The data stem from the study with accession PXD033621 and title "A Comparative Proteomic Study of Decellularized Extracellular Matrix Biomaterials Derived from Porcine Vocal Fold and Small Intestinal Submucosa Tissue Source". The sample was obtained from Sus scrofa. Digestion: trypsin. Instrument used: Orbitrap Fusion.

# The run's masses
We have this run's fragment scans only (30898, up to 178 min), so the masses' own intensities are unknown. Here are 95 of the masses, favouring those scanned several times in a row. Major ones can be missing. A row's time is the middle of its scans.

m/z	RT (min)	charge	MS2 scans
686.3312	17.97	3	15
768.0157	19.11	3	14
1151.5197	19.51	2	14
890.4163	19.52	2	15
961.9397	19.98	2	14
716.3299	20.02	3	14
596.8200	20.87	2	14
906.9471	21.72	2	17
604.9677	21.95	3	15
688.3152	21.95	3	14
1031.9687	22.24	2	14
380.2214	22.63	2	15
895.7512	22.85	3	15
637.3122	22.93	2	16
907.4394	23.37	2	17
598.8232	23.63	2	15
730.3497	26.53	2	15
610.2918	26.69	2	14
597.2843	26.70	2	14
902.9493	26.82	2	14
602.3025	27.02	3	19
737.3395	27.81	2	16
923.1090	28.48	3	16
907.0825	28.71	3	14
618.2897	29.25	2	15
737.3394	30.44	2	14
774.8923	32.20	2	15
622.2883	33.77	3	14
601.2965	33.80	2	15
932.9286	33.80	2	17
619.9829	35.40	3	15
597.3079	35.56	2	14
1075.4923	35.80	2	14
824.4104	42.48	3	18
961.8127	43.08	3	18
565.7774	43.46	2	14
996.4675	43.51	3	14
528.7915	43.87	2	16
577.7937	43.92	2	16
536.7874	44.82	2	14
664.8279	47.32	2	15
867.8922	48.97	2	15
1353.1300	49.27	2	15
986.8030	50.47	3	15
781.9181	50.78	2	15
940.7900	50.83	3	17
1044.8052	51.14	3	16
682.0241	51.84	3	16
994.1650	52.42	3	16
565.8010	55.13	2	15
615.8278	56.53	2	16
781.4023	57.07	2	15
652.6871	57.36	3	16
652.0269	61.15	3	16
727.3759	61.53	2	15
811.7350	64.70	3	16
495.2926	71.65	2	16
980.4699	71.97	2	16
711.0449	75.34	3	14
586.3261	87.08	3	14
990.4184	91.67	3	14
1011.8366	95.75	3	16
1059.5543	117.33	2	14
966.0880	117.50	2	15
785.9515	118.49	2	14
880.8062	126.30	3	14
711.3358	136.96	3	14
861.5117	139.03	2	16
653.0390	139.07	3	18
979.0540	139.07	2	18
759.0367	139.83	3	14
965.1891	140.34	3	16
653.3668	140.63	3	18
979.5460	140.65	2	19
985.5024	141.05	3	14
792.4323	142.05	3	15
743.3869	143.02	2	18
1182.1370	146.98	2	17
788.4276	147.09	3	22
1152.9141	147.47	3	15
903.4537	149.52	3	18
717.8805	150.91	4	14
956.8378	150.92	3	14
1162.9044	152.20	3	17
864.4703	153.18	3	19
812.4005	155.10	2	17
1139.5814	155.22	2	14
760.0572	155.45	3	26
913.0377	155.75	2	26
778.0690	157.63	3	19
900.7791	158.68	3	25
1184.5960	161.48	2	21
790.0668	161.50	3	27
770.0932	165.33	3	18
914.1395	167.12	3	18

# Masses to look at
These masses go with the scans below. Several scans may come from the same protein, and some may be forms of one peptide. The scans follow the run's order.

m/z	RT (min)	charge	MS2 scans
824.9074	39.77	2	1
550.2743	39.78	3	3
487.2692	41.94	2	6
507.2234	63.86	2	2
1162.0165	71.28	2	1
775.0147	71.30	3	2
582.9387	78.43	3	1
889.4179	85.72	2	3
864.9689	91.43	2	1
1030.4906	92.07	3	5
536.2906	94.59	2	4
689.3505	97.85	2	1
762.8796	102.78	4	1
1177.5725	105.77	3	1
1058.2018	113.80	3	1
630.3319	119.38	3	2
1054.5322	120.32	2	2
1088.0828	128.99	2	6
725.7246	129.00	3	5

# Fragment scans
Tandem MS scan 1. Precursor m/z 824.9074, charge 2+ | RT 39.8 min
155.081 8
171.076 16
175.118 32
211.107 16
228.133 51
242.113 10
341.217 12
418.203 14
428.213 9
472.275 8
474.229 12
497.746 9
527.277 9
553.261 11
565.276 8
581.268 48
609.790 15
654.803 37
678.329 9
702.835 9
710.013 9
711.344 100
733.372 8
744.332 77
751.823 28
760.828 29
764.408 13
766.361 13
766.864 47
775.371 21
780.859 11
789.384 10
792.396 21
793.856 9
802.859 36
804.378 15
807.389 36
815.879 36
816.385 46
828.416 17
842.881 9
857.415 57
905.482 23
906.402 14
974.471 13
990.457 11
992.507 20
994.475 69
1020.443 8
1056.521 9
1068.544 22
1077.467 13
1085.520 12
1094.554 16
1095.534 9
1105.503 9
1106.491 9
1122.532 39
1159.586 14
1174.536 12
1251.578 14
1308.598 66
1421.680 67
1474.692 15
Match: VQLGEQHLYYQDR
Match confidence: near certain, 99%
Ion assignments:
- y1, 175.12
- b2-NH3, 211.11
- b2, 228.13
- b3, 341.22
- y3, 418.20
- QLGE internal, 428.21
- y7(2+), 497.75
- b5, 527.28
- y8-NH3(2+), 553.26
- y4, 581.27
- y10(2+), 654.80
- y11-NH3(2+), 702.84
- y11(2+), 711.34
- y5, 744.33
- a7, 764.41
- y12-H2O(2+), 766.36
- y12-NH3(2+), 766.86
- y12(2+), 775.37
- b7, 792.40
- precursor-NH3(2+), 816.39
- y6, 857.42
- b8, 905.48
- y7, 994.48
- b9, 1068.54
- y8-NH3, 1105.50
- y8, 1122.53
- y9, 1251.58
- y10, 1308.60
- y11, 1421.68
- b12, 1474.69

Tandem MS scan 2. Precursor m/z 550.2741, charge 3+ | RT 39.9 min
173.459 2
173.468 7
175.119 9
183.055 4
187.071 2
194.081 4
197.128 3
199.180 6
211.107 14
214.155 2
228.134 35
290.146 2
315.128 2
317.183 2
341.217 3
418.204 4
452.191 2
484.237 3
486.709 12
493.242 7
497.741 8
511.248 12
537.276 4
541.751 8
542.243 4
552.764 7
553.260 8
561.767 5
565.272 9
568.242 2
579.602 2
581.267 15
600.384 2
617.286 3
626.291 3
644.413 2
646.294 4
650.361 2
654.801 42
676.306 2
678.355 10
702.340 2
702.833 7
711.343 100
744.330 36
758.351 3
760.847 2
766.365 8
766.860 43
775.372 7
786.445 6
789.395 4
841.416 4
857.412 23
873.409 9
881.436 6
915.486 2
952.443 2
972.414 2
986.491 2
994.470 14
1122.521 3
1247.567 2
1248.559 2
Same neutral mass as scan 1, at another charge and at about the same time. Shared peaks include that scan's y5, y6, y7, y7(2+), y8, y10(2+), y11(2+) and y12(2+).
Match: VQLGEQHLYYQDR
Match confidence: near certain, 99%
Ion assignments:
- y1, 175.12
- GE internal, 187.07
- b2-NH3, 211.11
- b2, 228.13
- y2, 290.15
- GEQ internal, 315.13
- b3, 341.22
- y3, 418.20
- GEQH internal, 452.19
- y7(2+), 497.74
- y8-H2O(2+), 552.76
- y8-NH3(2+), 553.26
- y8(2+), 561.77
- y4, 581.27
- y9-H2O(2+), 617.29
- y9(2+), 626.29
- y10(2+), 654.80
- y11-H2O(2+), 702.34
- y11-NH3(2+), 702.83
- y11(2+), 711.34
- y5, 744.33
- y12-H2O(2+), 766.37
- y12-NH3(2+), 766.86
- y12(2+), 775.37
- y6, 857.41
- y7, 994.47
- y8, 1122.52

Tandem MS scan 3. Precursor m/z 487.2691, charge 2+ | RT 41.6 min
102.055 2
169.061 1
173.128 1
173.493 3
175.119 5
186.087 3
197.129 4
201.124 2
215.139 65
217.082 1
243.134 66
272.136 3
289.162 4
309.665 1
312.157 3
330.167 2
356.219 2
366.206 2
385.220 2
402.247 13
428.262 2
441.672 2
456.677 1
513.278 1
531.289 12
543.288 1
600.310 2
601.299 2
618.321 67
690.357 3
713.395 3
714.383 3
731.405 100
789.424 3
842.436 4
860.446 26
Match: IEISELNR
Match confidence: near certain, 99%
Ion assignments:
- E immonium, 102.06
- IS-CO internal, 173.13
- y1, 175.12
- IS internal, 201.12
- a2, 215.14
- SE internal, 217.08
- b2, 243.13
- y2-NH3, 272.14
- y2, 289.16
- y5(2+), 309.67
- EIS-H2O internal, 312.16
- EIS internal, 330.17
- b3, 356.22
- y6(2+), 366.21
- y3-NH3, 385.22
- y3, 402.25
- y4-H2O, 513.28
- y4, 531.29
- y5-H2O, 600.31
- y5-NH3, 601.30
- y5, 618.32
- y6-H2O, 713.40
- y6-NH3, 714.38
- y6, 731.41
- y7-H2O, 842.44
- y7, 860.45

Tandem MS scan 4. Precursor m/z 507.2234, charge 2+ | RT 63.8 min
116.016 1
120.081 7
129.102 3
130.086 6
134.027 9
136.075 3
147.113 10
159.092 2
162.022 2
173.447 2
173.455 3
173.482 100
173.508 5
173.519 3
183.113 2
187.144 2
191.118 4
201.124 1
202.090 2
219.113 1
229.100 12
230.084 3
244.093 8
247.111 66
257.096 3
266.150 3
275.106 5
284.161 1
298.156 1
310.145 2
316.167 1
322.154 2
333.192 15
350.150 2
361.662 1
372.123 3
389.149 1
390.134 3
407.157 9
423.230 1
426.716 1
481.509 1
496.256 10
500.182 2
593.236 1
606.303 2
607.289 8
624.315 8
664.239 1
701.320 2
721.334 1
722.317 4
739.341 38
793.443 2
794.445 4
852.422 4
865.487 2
Match: C[Carboxymethyl]LDQYWK
Match confidence: near certain, 99%
Ion assignments:
- y1-H2O, 129.10
- y1-NH3, 130.09
- a1, 134.03
- Y immonium, 136.08
- y1, 147.11
- W immonium, 159.09
- DQ internal, 244.09
- a2, 247.11
- b2-H2O, 257.10
- b2, 275.11
- y2-NH3, 316.17
- YW-CO internal, 322.15
- y2, 333.19
- YW internal, 350.15
- y5-NH3(2+), 361.66
- b3-H2O, 372.12
- b3, 390.13
- DQY internal, 407.16
- y6(2+), 426.72
- y3, 496.26
- b4-H2O, 500.18
- DQYW internal, 593.24
- y4-H2O, 606.30
- y4-NH3, 607.29
- y4, 624.32
- y5-H2O, 721.33
- y5-NH3, 722.32
- y5, 739.34
- y6, 852.42

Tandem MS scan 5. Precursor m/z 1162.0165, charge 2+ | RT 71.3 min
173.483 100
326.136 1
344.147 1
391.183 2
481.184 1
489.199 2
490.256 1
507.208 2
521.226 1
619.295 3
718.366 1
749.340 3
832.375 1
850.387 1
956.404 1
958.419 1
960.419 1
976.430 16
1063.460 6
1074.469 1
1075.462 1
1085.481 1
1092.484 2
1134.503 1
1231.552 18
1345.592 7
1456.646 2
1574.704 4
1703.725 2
Match: EVDYLETQNPASPC[Carboxymethyl]VEVDEK
Match confidence: near certain, 99%
Ion assignments:
- b3-H2O, 326.14
- b3, 344.15
- y3, 391.18
- b4-H2O, 489.20
- y4, 490.26
- b4, 507.21
- DYLE internal, 521.23
- y5, 619.30
- y6, 718.37
- b6, 749.34
- b7-H2O, 832.38
- b7, 850.39
- y8-H2O, 958.42
- b8-H2O, 960.42
- y8, 976.43
- y9, 1063.46
- b9-H2O, 1074.47
- b9-NH3, 1075.46
- b9, 1092.48
- y10, 1134.50
- y11, 1231.55
- y12, 1345.59
- y13-NH3, 1456.65
- y14, 1574.70
- y15, 1703.73

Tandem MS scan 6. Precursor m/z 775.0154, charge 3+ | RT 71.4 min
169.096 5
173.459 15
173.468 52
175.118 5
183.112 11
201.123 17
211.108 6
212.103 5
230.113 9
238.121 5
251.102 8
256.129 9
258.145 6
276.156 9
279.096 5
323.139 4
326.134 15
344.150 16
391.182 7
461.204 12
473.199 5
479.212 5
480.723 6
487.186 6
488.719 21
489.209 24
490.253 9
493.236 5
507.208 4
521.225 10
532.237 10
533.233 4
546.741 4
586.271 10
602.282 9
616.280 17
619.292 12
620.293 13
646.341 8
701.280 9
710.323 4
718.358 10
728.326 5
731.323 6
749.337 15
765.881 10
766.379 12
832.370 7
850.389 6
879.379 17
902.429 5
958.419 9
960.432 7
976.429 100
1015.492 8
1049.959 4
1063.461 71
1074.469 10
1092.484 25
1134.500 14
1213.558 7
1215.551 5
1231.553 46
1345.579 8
Same neutral mass as scan 5, in a different charge state and at about the same time. Shared peaks include that scan's y3, y4, y5, y6, y8, y9, y10 and y11.
Match: EVDYLETQNPASPC[Carboxymethyl]VEVDEK
Match confidence: near certain, 99%
Ion assignments:
- PA internal, 169.10
- a2, 201.12
- b2-H2O, 211.11
- NP internal, 212.10
- TQ internal, 230.11
- PAS-H2O internal, 238.12
- DY-CO internal, 251.10
- PAS internal, 256.13
- y2-H2O, 258.15
- y2, 276.16
- DY internal, 279.10
- b3-H2O, 326.13
- b3, 344.15
- y3, 391.18
- ETQN internal, 473.20
- a4, 479.21
- PC[Carboxymethyl]VE internal, 487.19
- y8(2+), 488.72
- y4, 490.25
- b4, 507.21
- DYLE internal, 521.23
- y9(2+), 532.24
- b5-H2O, 602.28
- y11(2+), 616.28
- y5, 619.29
- b5, 620.29
- PC[Carboxymethyl]VEVD internal, 701.28
- y6, 718.36
- y13-H2O(2+), 728.33
- b6-H2O, 731.32
- b6, 749.34
- b7-H2O, 832.37
- b7, 850.39
- y7, 879.38
- y8-H2O, 958.42
- b8-H2O, 960.43
- y8, 976.43
- y9, 1063.46
- b9-H2O, 1074.47
- b9, 1092.48
- y10, 1134.50
- y11, 1231.55

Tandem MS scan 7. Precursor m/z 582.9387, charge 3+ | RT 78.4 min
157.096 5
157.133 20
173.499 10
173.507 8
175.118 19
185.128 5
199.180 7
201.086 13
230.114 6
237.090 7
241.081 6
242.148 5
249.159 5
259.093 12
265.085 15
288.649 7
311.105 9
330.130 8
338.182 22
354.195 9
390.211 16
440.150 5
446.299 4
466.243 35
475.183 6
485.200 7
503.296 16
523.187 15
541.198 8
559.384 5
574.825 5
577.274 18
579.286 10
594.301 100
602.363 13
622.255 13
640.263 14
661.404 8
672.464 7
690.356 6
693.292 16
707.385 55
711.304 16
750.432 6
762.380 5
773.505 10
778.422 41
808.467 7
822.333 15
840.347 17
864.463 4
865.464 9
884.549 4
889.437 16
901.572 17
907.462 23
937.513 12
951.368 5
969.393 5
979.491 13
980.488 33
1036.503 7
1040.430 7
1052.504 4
Match: FM[Dioxidation]ETVAEEALQQYR
Match confidence: very likely, 85%
Close rivals: none of these [long shot, 15%]
Ion assignments:
- AL-CO internal, 157.13
- y1, 175.12
- AL internal, 185.13
- AE internal, 201.09
- EE-H2O internal, 241.08
- LQ internal, 242.15
- EE internal, 259.09
- b2, 311.11
- AEE internal, 330.13
- y2, 338.18
- y5(2+), 354.20
- b3, 440.15
- y3, 466.24
- b4-H2O, 523.19
- b4, 541.20
- y4-NH3, 577.27
- y4, 594.30
- b5-H2O, 622.26
- b5, 640.26
- y5-NH3, 690.36
- b6-H2O, 693.29
- y5, 707.39
- b6, 711.30
- y6, 778.42
- b7-H2O, 822.33
- b7, 840.35
- y7, 907.46
- b8-H2O, 951.37
- b8, 969.39
- y8, 1036.50
- b9, 1040.43

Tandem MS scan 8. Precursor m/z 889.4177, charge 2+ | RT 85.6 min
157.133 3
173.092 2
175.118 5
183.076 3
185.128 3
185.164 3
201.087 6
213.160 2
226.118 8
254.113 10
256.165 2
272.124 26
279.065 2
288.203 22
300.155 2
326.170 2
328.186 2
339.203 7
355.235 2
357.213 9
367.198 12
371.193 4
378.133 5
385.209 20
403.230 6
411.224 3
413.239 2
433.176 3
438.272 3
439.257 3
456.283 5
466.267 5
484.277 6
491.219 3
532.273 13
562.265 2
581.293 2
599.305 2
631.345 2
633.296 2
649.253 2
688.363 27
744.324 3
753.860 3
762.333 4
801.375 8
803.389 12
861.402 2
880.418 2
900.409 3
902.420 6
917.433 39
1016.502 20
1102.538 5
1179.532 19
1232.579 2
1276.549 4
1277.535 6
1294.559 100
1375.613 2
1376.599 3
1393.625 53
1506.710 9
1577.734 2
Match: EAALVDM[Dioxidation]VNDGVEDLR
Match confidence: very likely, 90%
Ion assignments:
- AL-CO internal, 157.13
- a2, 173.09
- y1, 175.12
- b2-H2O, 183.08
- AL internal, 185.13
- LV-CO internal, 185.16
- b2, 201.09
- LV internal, 213.16
- b3-H2O, 254.11
- AAL internal, 256.17
- b3, 272.12
- DM[Dioxidation] internal, 279.07
- y2, 288.20
- LVD internal, 328.19
- AALV internal, 355.24
- a4, 357.21
- b4-H2O, 367.20
- VDM[Dioxidation] internal, 378.13
- b4, 385.21
- y3, 403.23
- a5, 456.28
- b5-H2O, 466.27
- b5, 484.28
- LVDM[Dioxidation] internal, 491.22
- y4, 532.27
- b6-H2O, 581.29
- b6, 599.31
- y5, 631.35
- y6, 688.36
- b7-H2O, 744.32
- y13(2+), 753.86
- b7, 762.33
- y7, 803.39
- b8, 861.40
- precursor-H2O(2+), 880.42
- y8-NH3, 900.41
- y8, 917.43
- y9, 1016.50
- y10, 1179.53
- y11-H2O, 1276.55
- y11-NH3, 1277.54
- y11, 1294.56
- b13, 1375.61
- y12-NH3, 1376.60
- y12, 1393.63
- y13, 1506.71

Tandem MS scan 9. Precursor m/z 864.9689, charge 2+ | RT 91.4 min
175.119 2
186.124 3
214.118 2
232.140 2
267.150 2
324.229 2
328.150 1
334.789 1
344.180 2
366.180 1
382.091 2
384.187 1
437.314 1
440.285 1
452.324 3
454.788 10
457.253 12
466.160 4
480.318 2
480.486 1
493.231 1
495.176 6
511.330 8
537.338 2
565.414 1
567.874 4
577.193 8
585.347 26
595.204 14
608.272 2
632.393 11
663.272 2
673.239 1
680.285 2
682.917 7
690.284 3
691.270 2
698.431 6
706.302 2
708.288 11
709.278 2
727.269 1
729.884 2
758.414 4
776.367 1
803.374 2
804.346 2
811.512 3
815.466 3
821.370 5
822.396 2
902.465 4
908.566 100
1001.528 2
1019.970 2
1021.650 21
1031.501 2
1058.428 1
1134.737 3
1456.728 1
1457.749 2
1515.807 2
Match: NVC[Trioxidation]TELLPLIKPQGR
Match confidence: very likely, 90%
Ion assignments:
- y1, 175.12
- a2, 186.12
- b2, 214.12
- y2, 232.14
- LLP internal, 324.23
- TEL internal, 344.18
- C[Trioxidation]TE internal, 382.09
- LLPL internal, 437.31
- PLIK internal, 452.32
- y8(2+), 454.79
- y4, 457.25
- b4, 466.16
- C[Trioxidation]TEL internal, 495.18
- y9(2+), 511.33
- y10(2+), 567.87
- b5-H2O, 577.19
- y5, 585.35
- b5, 595.20
- y11(2+), 632.39
- y12(2+), 682.92
- y6, 698.43
- b6, 708.29
- y13(2+), 758.41
- b7-NH3, 804.35
- y7, 811.51
- b7, 821.37
- y8, 908.57
- y9, 1021.65
- b9, 1031.50
- y10, 1134.74
- y13, 1515.81

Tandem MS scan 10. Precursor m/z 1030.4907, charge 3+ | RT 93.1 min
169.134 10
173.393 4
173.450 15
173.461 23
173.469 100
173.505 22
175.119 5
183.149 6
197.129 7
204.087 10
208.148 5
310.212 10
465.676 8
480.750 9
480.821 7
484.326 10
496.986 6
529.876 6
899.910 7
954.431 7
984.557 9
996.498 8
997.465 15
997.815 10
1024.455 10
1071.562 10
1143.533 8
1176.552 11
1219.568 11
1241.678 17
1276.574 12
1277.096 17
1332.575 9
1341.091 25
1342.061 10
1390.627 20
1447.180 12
Match: VPIVENSEC[Carboxymethyl]DM[Oxidation]QYH[Oxidation]LGLSTGDNIPIVR
Match confidence: long shot, 35%
Close rivals: none of these [likely, 65%]
Ion assignments:
- a2, 169.13
- y1, 175.12
- b2, 197.13
- b3, 310.21
- y4, 484.33
- y9, 984.56
- y26(3+), 997.47
- y10, 1071.56
- y21(2+), 1219.57
- y12, 1241.68
- y22(2+), 1276.57
- y23-NH3(2+), 1332.58
- y23(2+), 1341.09
- y24(2+), 1390.63
- y25(2+), 1447.18

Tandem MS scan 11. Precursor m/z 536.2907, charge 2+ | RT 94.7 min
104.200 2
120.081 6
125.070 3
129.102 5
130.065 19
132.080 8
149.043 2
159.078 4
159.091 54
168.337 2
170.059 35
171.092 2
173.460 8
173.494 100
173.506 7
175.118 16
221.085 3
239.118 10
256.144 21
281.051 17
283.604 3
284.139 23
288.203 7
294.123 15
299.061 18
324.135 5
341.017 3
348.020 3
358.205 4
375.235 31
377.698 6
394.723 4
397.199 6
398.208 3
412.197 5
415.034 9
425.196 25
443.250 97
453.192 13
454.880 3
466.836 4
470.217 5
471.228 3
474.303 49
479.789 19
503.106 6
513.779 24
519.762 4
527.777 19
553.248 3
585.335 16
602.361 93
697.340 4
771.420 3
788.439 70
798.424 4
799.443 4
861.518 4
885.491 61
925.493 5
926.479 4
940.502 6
Match: WPWQVSLR
Match confidence: near certain, 98%
Ion assignments:
- W immonium, 159.09
- y1, 175.12
- a2, 256.14
- b2, 284.14
- y2, 288.20
- y3-NH3, 358.21
- y3, 375.24
- y6(2+), 394.72
- PWQ internal, 412.20
- y7(2+), 443.25
- b3, 470.22
- y4, 474.30
- precursor-NH3(2+), 527.78
- y5-NH3, 585.34
- y5, 602.36
- b5, 697.34
- y6-NH3, 771.42
- y6, 788.44
- y7, 885.49

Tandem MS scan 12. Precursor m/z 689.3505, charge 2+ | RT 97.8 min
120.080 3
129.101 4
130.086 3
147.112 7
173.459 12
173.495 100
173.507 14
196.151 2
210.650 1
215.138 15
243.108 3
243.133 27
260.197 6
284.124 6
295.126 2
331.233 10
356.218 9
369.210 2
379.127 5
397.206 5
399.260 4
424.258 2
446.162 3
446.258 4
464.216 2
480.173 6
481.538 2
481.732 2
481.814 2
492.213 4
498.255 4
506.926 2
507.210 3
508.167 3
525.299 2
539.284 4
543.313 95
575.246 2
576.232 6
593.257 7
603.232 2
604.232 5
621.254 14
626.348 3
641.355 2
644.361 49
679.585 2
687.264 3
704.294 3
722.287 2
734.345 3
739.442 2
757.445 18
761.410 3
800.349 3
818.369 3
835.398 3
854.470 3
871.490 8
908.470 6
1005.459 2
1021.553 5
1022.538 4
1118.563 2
Match: LEIC[Trioxidation]NLTPDALK
Match confidence: very likely, 90%
Ion assignments:
- y1-H2O, 129.10
- y1-NH3, 130.09
- y1, 147.11
- a2, 215.14
- b2, 243.13
- y2, 260.20
- PDA internal, 284.12
- y3, 331.23
- b3, 356.22
- IC[Trioxidation]N internal, 379.13
- PDAL internal, 397.21
- y4, 446.26
- C[Trioxidation]NLT internal, 480.17
- IC[Trioxidation]NL internal, 492.21
- b4, 507.21
- EIC[Trioxidation]N internal, 508.17
- y5-H2O, 525.30
- y5, 543.31
- a5, 593.26
- b5-NH3, 604.23
- b5, 621.25
- y6-H2O, 626.35
- y6, 644.36
- b6, 734.35
- y7-H2O, 739.44
- y7, 757.45
- y8-NH3, 854.47
- y8, 871.49
- y9-NH3, 1005.46

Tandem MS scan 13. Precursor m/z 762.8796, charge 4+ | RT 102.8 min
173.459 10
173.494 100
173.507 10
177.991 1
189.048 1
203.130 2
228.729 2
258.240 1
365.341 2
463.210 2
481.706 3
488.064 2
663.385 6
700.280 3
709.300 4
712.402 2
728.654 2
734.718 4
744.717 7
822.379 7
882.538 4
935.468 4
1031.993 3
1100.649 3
Match: VLYDAEISQIHQSVTDTNVILSMDNSR
Match confidence: toss-up, 60%
Close rivals: none of these [toss-up, 40%]
Ion assignments:
- y6, 709.30
- y7, 822.38
- y8, 935.47

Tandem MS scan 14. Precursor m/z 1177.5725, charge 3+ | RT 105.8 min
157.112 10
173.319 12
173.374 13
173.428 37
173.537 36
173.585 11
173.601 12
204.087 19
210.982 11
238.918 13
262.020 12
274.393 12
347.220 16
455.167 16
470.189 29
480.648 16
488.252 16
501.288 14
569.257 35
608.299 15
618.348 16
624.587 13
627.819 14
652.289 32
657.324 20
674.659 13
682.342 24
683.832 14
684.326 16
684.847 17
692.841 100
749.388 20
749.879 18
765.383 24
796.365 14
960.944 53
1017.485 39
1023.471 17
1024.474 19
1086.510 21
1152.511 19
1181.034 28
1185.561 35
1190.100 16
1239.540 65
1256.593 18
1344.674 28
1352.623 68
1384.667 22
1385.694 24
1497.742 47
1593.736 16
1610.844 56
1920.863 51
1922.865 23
Match: KAGTQELDDQVQAILPDEQVLSEEEIDENFK
Match confidence: very likely, 90%
Ion assignments:
- PDEQ internal, 470.19
- PDEQV internal, 569.26
- y5, 652.29
- b12(2+), 657.32
- PDEQVL internal, 682.34
- b13-H2O(2+), 683.83
- b13-NH3(2+), 684.33
- b13(2+), 692.84
- b14(2+), 749.39
- y6, 765.38
- y16(2+), 960.94
- y17(2+), 1017.49
- y8, 1023.47
- y8 iso1, 1024.47
- b10, 1086.51
- y9, 1152.51
- b11, 1185.56
- b22(2+), 1190.10
- y10, 1239.54
- y23(2+), 1344.67
- y11, 1352.62
- b13, 1384.67
- b14, 1497.74
- b15, 1610.84
- y16, 1920.86

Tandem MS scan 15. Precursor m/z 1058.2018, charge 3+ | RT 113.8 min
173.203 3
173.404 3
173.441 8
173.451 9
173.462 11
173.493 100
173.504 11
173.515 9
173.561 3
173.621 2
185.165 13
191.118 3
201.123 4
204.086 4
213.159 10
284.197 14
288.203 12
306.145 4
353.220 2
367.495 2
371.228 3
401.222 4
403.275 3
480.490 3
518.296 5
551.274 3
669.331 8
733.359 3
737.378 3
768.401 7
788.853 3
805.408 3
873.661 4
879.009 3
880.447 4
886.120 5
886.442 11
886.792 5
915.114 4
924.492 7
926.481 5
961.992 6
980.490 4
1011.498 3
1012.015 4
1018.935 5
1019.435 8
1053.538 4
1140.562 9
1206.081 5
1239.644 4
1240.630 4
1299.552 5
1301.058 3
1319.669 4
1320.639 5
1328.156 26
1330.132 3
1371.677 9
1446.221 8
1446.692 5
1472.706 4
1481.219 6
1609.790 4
Match: LVAFSPFSSSQVALENANAVSEGVVHEDLR
Match confidence: near certain, 99%
Ion assignments:
- a2, 185.17
- b2, 213.16
- b3, 284.20
- y2, 288.20
- AFS internal, 306.15
- b5, 518.30
- y5, 669.33
- y6, 768.40
- y15(2+), 805.41
- y8, 924.49
- y17(2+), 926.48
- y18(2+), 961.99
- y19(2+), 1011.50
- y9, 1053.54
- y10, 1140.56
- y23(2+), 1206.08
- y11, 1239.64
- y25(2+), 1328.16
- y26(2+), 1371.68
- y15, 1609.79

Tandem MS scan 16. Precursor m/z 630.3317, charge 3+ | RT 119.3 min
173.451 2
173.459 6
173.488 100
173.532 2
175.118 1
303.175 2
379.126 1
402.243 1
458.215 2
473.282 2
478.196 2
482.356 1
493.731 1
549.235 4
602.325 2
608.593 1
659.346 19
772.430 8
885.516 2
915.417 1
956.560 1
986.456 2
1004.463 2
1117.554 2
Match: M[Dioxidation]SQVAPSLSALIGEAVGAR
Match confidence: very likely, 85%
Close rivals: none of these [long shot, 15%]
Ion assignments:
- y1, 175.12
- y3, 303.18
- b3, 379.13
- y4, 402.24
- y5, 473.28
- b4, 478.20
- b5, 549.24
- y6, 602.33
- y7, 659.35
- y8, 772.43
- y9, 885.52
- b9-H2O, 915.42
- y10, 956.56
- b10-H2O, 986.46
- b10, 1004.46
- b11, 1117.55

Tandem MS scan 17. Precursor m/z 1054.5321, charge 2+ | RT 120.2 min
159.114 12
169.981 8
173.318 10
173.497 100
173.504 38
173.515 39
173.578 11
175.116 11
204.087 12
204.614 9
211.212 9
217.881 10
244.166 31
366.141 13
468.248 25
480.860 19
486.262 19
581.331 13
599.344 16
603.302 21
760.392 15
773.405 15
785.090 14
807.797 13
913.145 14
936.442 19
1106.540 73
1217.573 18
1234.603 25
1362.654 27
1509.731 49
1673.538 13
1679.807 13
Match: SVIEGLFQQGLM[Dioxidation]GIETEPK
Match confidence: very likely, 90%
Ion assignments:
- a2, 159.11
- y2, 244.17
- b5-H2O, 468.25
- b5, 486.26
- b6-H2O, 581.33
- b6, 599.34
- y5, 603.30
- y7, 773.41
- y8, 936.44
- y10, 1106.54
- y11-NH3, 1217.57
- y11, 1234.60
- y12, 1362.65
- y13, 1509.73
- y15, 1679.81

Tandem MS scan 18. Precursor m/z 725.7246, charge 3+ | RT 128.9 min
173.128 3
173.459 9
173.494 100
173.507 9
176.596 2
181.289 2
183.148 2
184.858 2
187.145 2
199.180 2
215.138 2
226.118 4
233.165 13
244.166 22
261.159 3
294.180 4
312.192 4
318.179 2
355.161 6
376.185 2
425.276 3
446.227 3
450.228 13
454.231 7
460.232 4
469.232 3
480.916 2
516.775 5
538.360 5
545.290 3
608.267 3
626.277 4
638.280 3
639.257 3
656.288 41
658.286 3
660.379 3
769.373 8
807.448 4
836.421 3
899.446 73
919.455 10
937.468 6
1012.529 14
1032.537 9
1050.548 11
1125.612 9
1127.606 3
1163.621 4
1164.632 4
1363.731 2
Match: LFDSYPITLIIPQEVSDPK
Match confidence: near certain, 99%
Ion assignments:
- IT-CO internal, 187.15
- IT internal, 215.14
- PQ internal, 226.12
- a2, 233.17
- y2, 244.17
- b2, 261.16
- PIT-H2O internal, 294.18
- PIT internal, 312.19
- PQE internal, 355.16
- b3, 376.19
- PITL internal, 425.28
- y4, 446.23
- y8(2+), 450.23
- PQEV internal, 454.23
- PITLI internal, 538.36
- y5, 545.29
- b5-H2O, 608.27
- b5, 626.28
- PQEVSD internal, 656.29
- b7, 836.42
- y8, 899.45
- b8-H2O, 919.46
- b8, 937.47
- y9, 1012.53
- b9-H2O, 1032.54
- b9, 1050.55
- y10, 1125.61
- b10, 1163.62
- b10 iso1, 1164.63

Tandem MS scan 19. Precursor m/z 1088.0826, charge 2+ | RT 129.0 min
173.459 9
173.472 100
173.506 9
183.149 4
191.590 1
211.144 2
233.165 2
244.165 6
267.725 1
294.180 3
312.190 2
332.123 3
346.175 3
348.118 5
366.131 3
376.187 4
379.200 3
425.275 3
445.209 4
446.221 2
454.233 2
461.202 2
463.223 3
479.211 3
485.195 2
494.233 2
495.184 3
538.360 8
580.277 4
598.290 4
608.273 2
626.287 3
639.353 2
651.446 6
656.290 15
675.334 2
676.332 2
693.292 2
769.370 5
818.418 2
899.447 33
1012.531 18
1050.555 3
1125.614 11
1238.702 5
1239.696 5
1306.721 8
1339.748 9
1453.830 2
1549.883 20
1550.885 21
Same neutral mass as scan 18, in a different charge state and at about the same time. Recurring here: that scan's b3, b5, b9, y2, y4, y8, y9 and y10.
Match: LFDSYPITLIIPQEVSDPK
Match confidence: near certain, 99%
Ion assignments:
- a2, 233.17
- y2, 244.17
- PIT-H2O internal, 294.18
- PIT internal, 312.19
- DSY-H2O internal, 348.12
- DSY internal, 366.13
- b3, 376.19
- PITL internal, 425.28
- b4-H2O, 445.21
- y4, 446.22
- PQEV internal, 454.23
- b4, 463.22
- PITLI internal, 538.36
- a5, 598.29
- b5-H2O, 608.27
- b5, 626.29
- PITLII internal, 651.45
- PQEVSD internal, 656.29
- y8, 899.45
- y9, 1012.53
- b9, 1050.56
- y10, 1125.61
- y11, 1238.70
- y11 iso1, 1239.70
- y12, 1339.75
- y14, 1549.88
- y14 iso1, 1550.89

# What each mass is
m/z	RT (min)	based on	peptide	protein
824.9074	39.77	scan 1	VQLGEQHLYYQDR	MCT7
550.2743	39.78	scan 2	VQLGEQHLYYQDR	MCT7
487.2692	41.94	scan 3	IEISELNR	KRT2 of Homo sapiens (or a close relative), a contaminant
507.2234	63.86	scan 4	C[Carboxymethyl]LDQYWK	MCT7
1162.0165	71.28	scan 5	EVDYLETQNPASPC[Carboxymethyl]VEVDEK	OLFML3
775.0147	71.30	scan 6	EVDYLETQNPASPC[Carboxymethyl]VEVDEK	OLFML3
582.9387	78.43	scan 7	FM[Dioxidation]ETVAEEALQQYR	CLU
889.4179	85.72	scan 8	EAALVDM[Dioxidation]VNDGVEDLR	GSTP1
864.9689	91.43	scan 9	NVC[Trioxidation]TELLPLIKPQGR	Carbonyl reductase (NADPH) (A0A481BPQ4)
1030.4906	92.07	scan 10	VPIVENSEC[Carboxymethyl]DM[Oxidation]QYH[Oxidation]LGLSTGDNIPIVR (only a guess)	MCT7, if the peptide is right
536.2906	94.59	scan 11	WPWQVSLR	MCT7
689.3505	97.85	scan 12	LEIC[Trioxidation]NLTPDALK	CAPN1
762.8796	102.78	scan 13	VLYDAEISQIHQSVTDTNVILSMDNSR (uncertain)	KRT2 of Homo sapiens (or a close relative), a contaminant, if the peptide is right
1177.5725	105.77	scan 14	KAGTQELDDQVQAILPDEQVLSEEEIDENFK	CAPN1
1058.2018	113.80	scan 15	LVAFSPFSSSQVALENANAVSEGVVHEDLR	NOP56
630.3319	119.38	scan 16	M[Dioxidation]SQVAPSLSALIGEAVGAR	NOP56
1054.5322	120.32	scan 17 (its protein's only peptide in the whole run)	SVIEGLFQQGLM[Dioxidation]GIETEPK	ACADSB (rests on one peptide)
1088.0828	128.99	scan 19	LFDSYPITLIIPQEVSDPK	CLU
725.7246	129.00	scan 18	LFDSYPITLIIPQEVSDPK	CLU

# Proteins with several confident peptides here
- Scans 1, 2, 4 and 11: 3 peptides of Tryptase (MCT7, Q9N2D1). These scans cover residues 42-56 and 88-100 of its 275 residues. Scan 10 may belong here too.
- Scans 7, 18 and 19: 2 peptides of Clusterin (CLU, Q29549). These scans cover residues 408-440 of its 446 residues.
- Scans 12 and 14: 2 peptides of Calpain-1 catalytic subunit (CAPN1, P35750). These scans cover residues 348-359 and 518-548 of its 714 residues.
- Scans 15 and 16: 2 peptides of Nucleolar protein 56 (NOP56, A0A8D1UG99). These scans cover residues 48-77 and 295-313 of its 602 residues.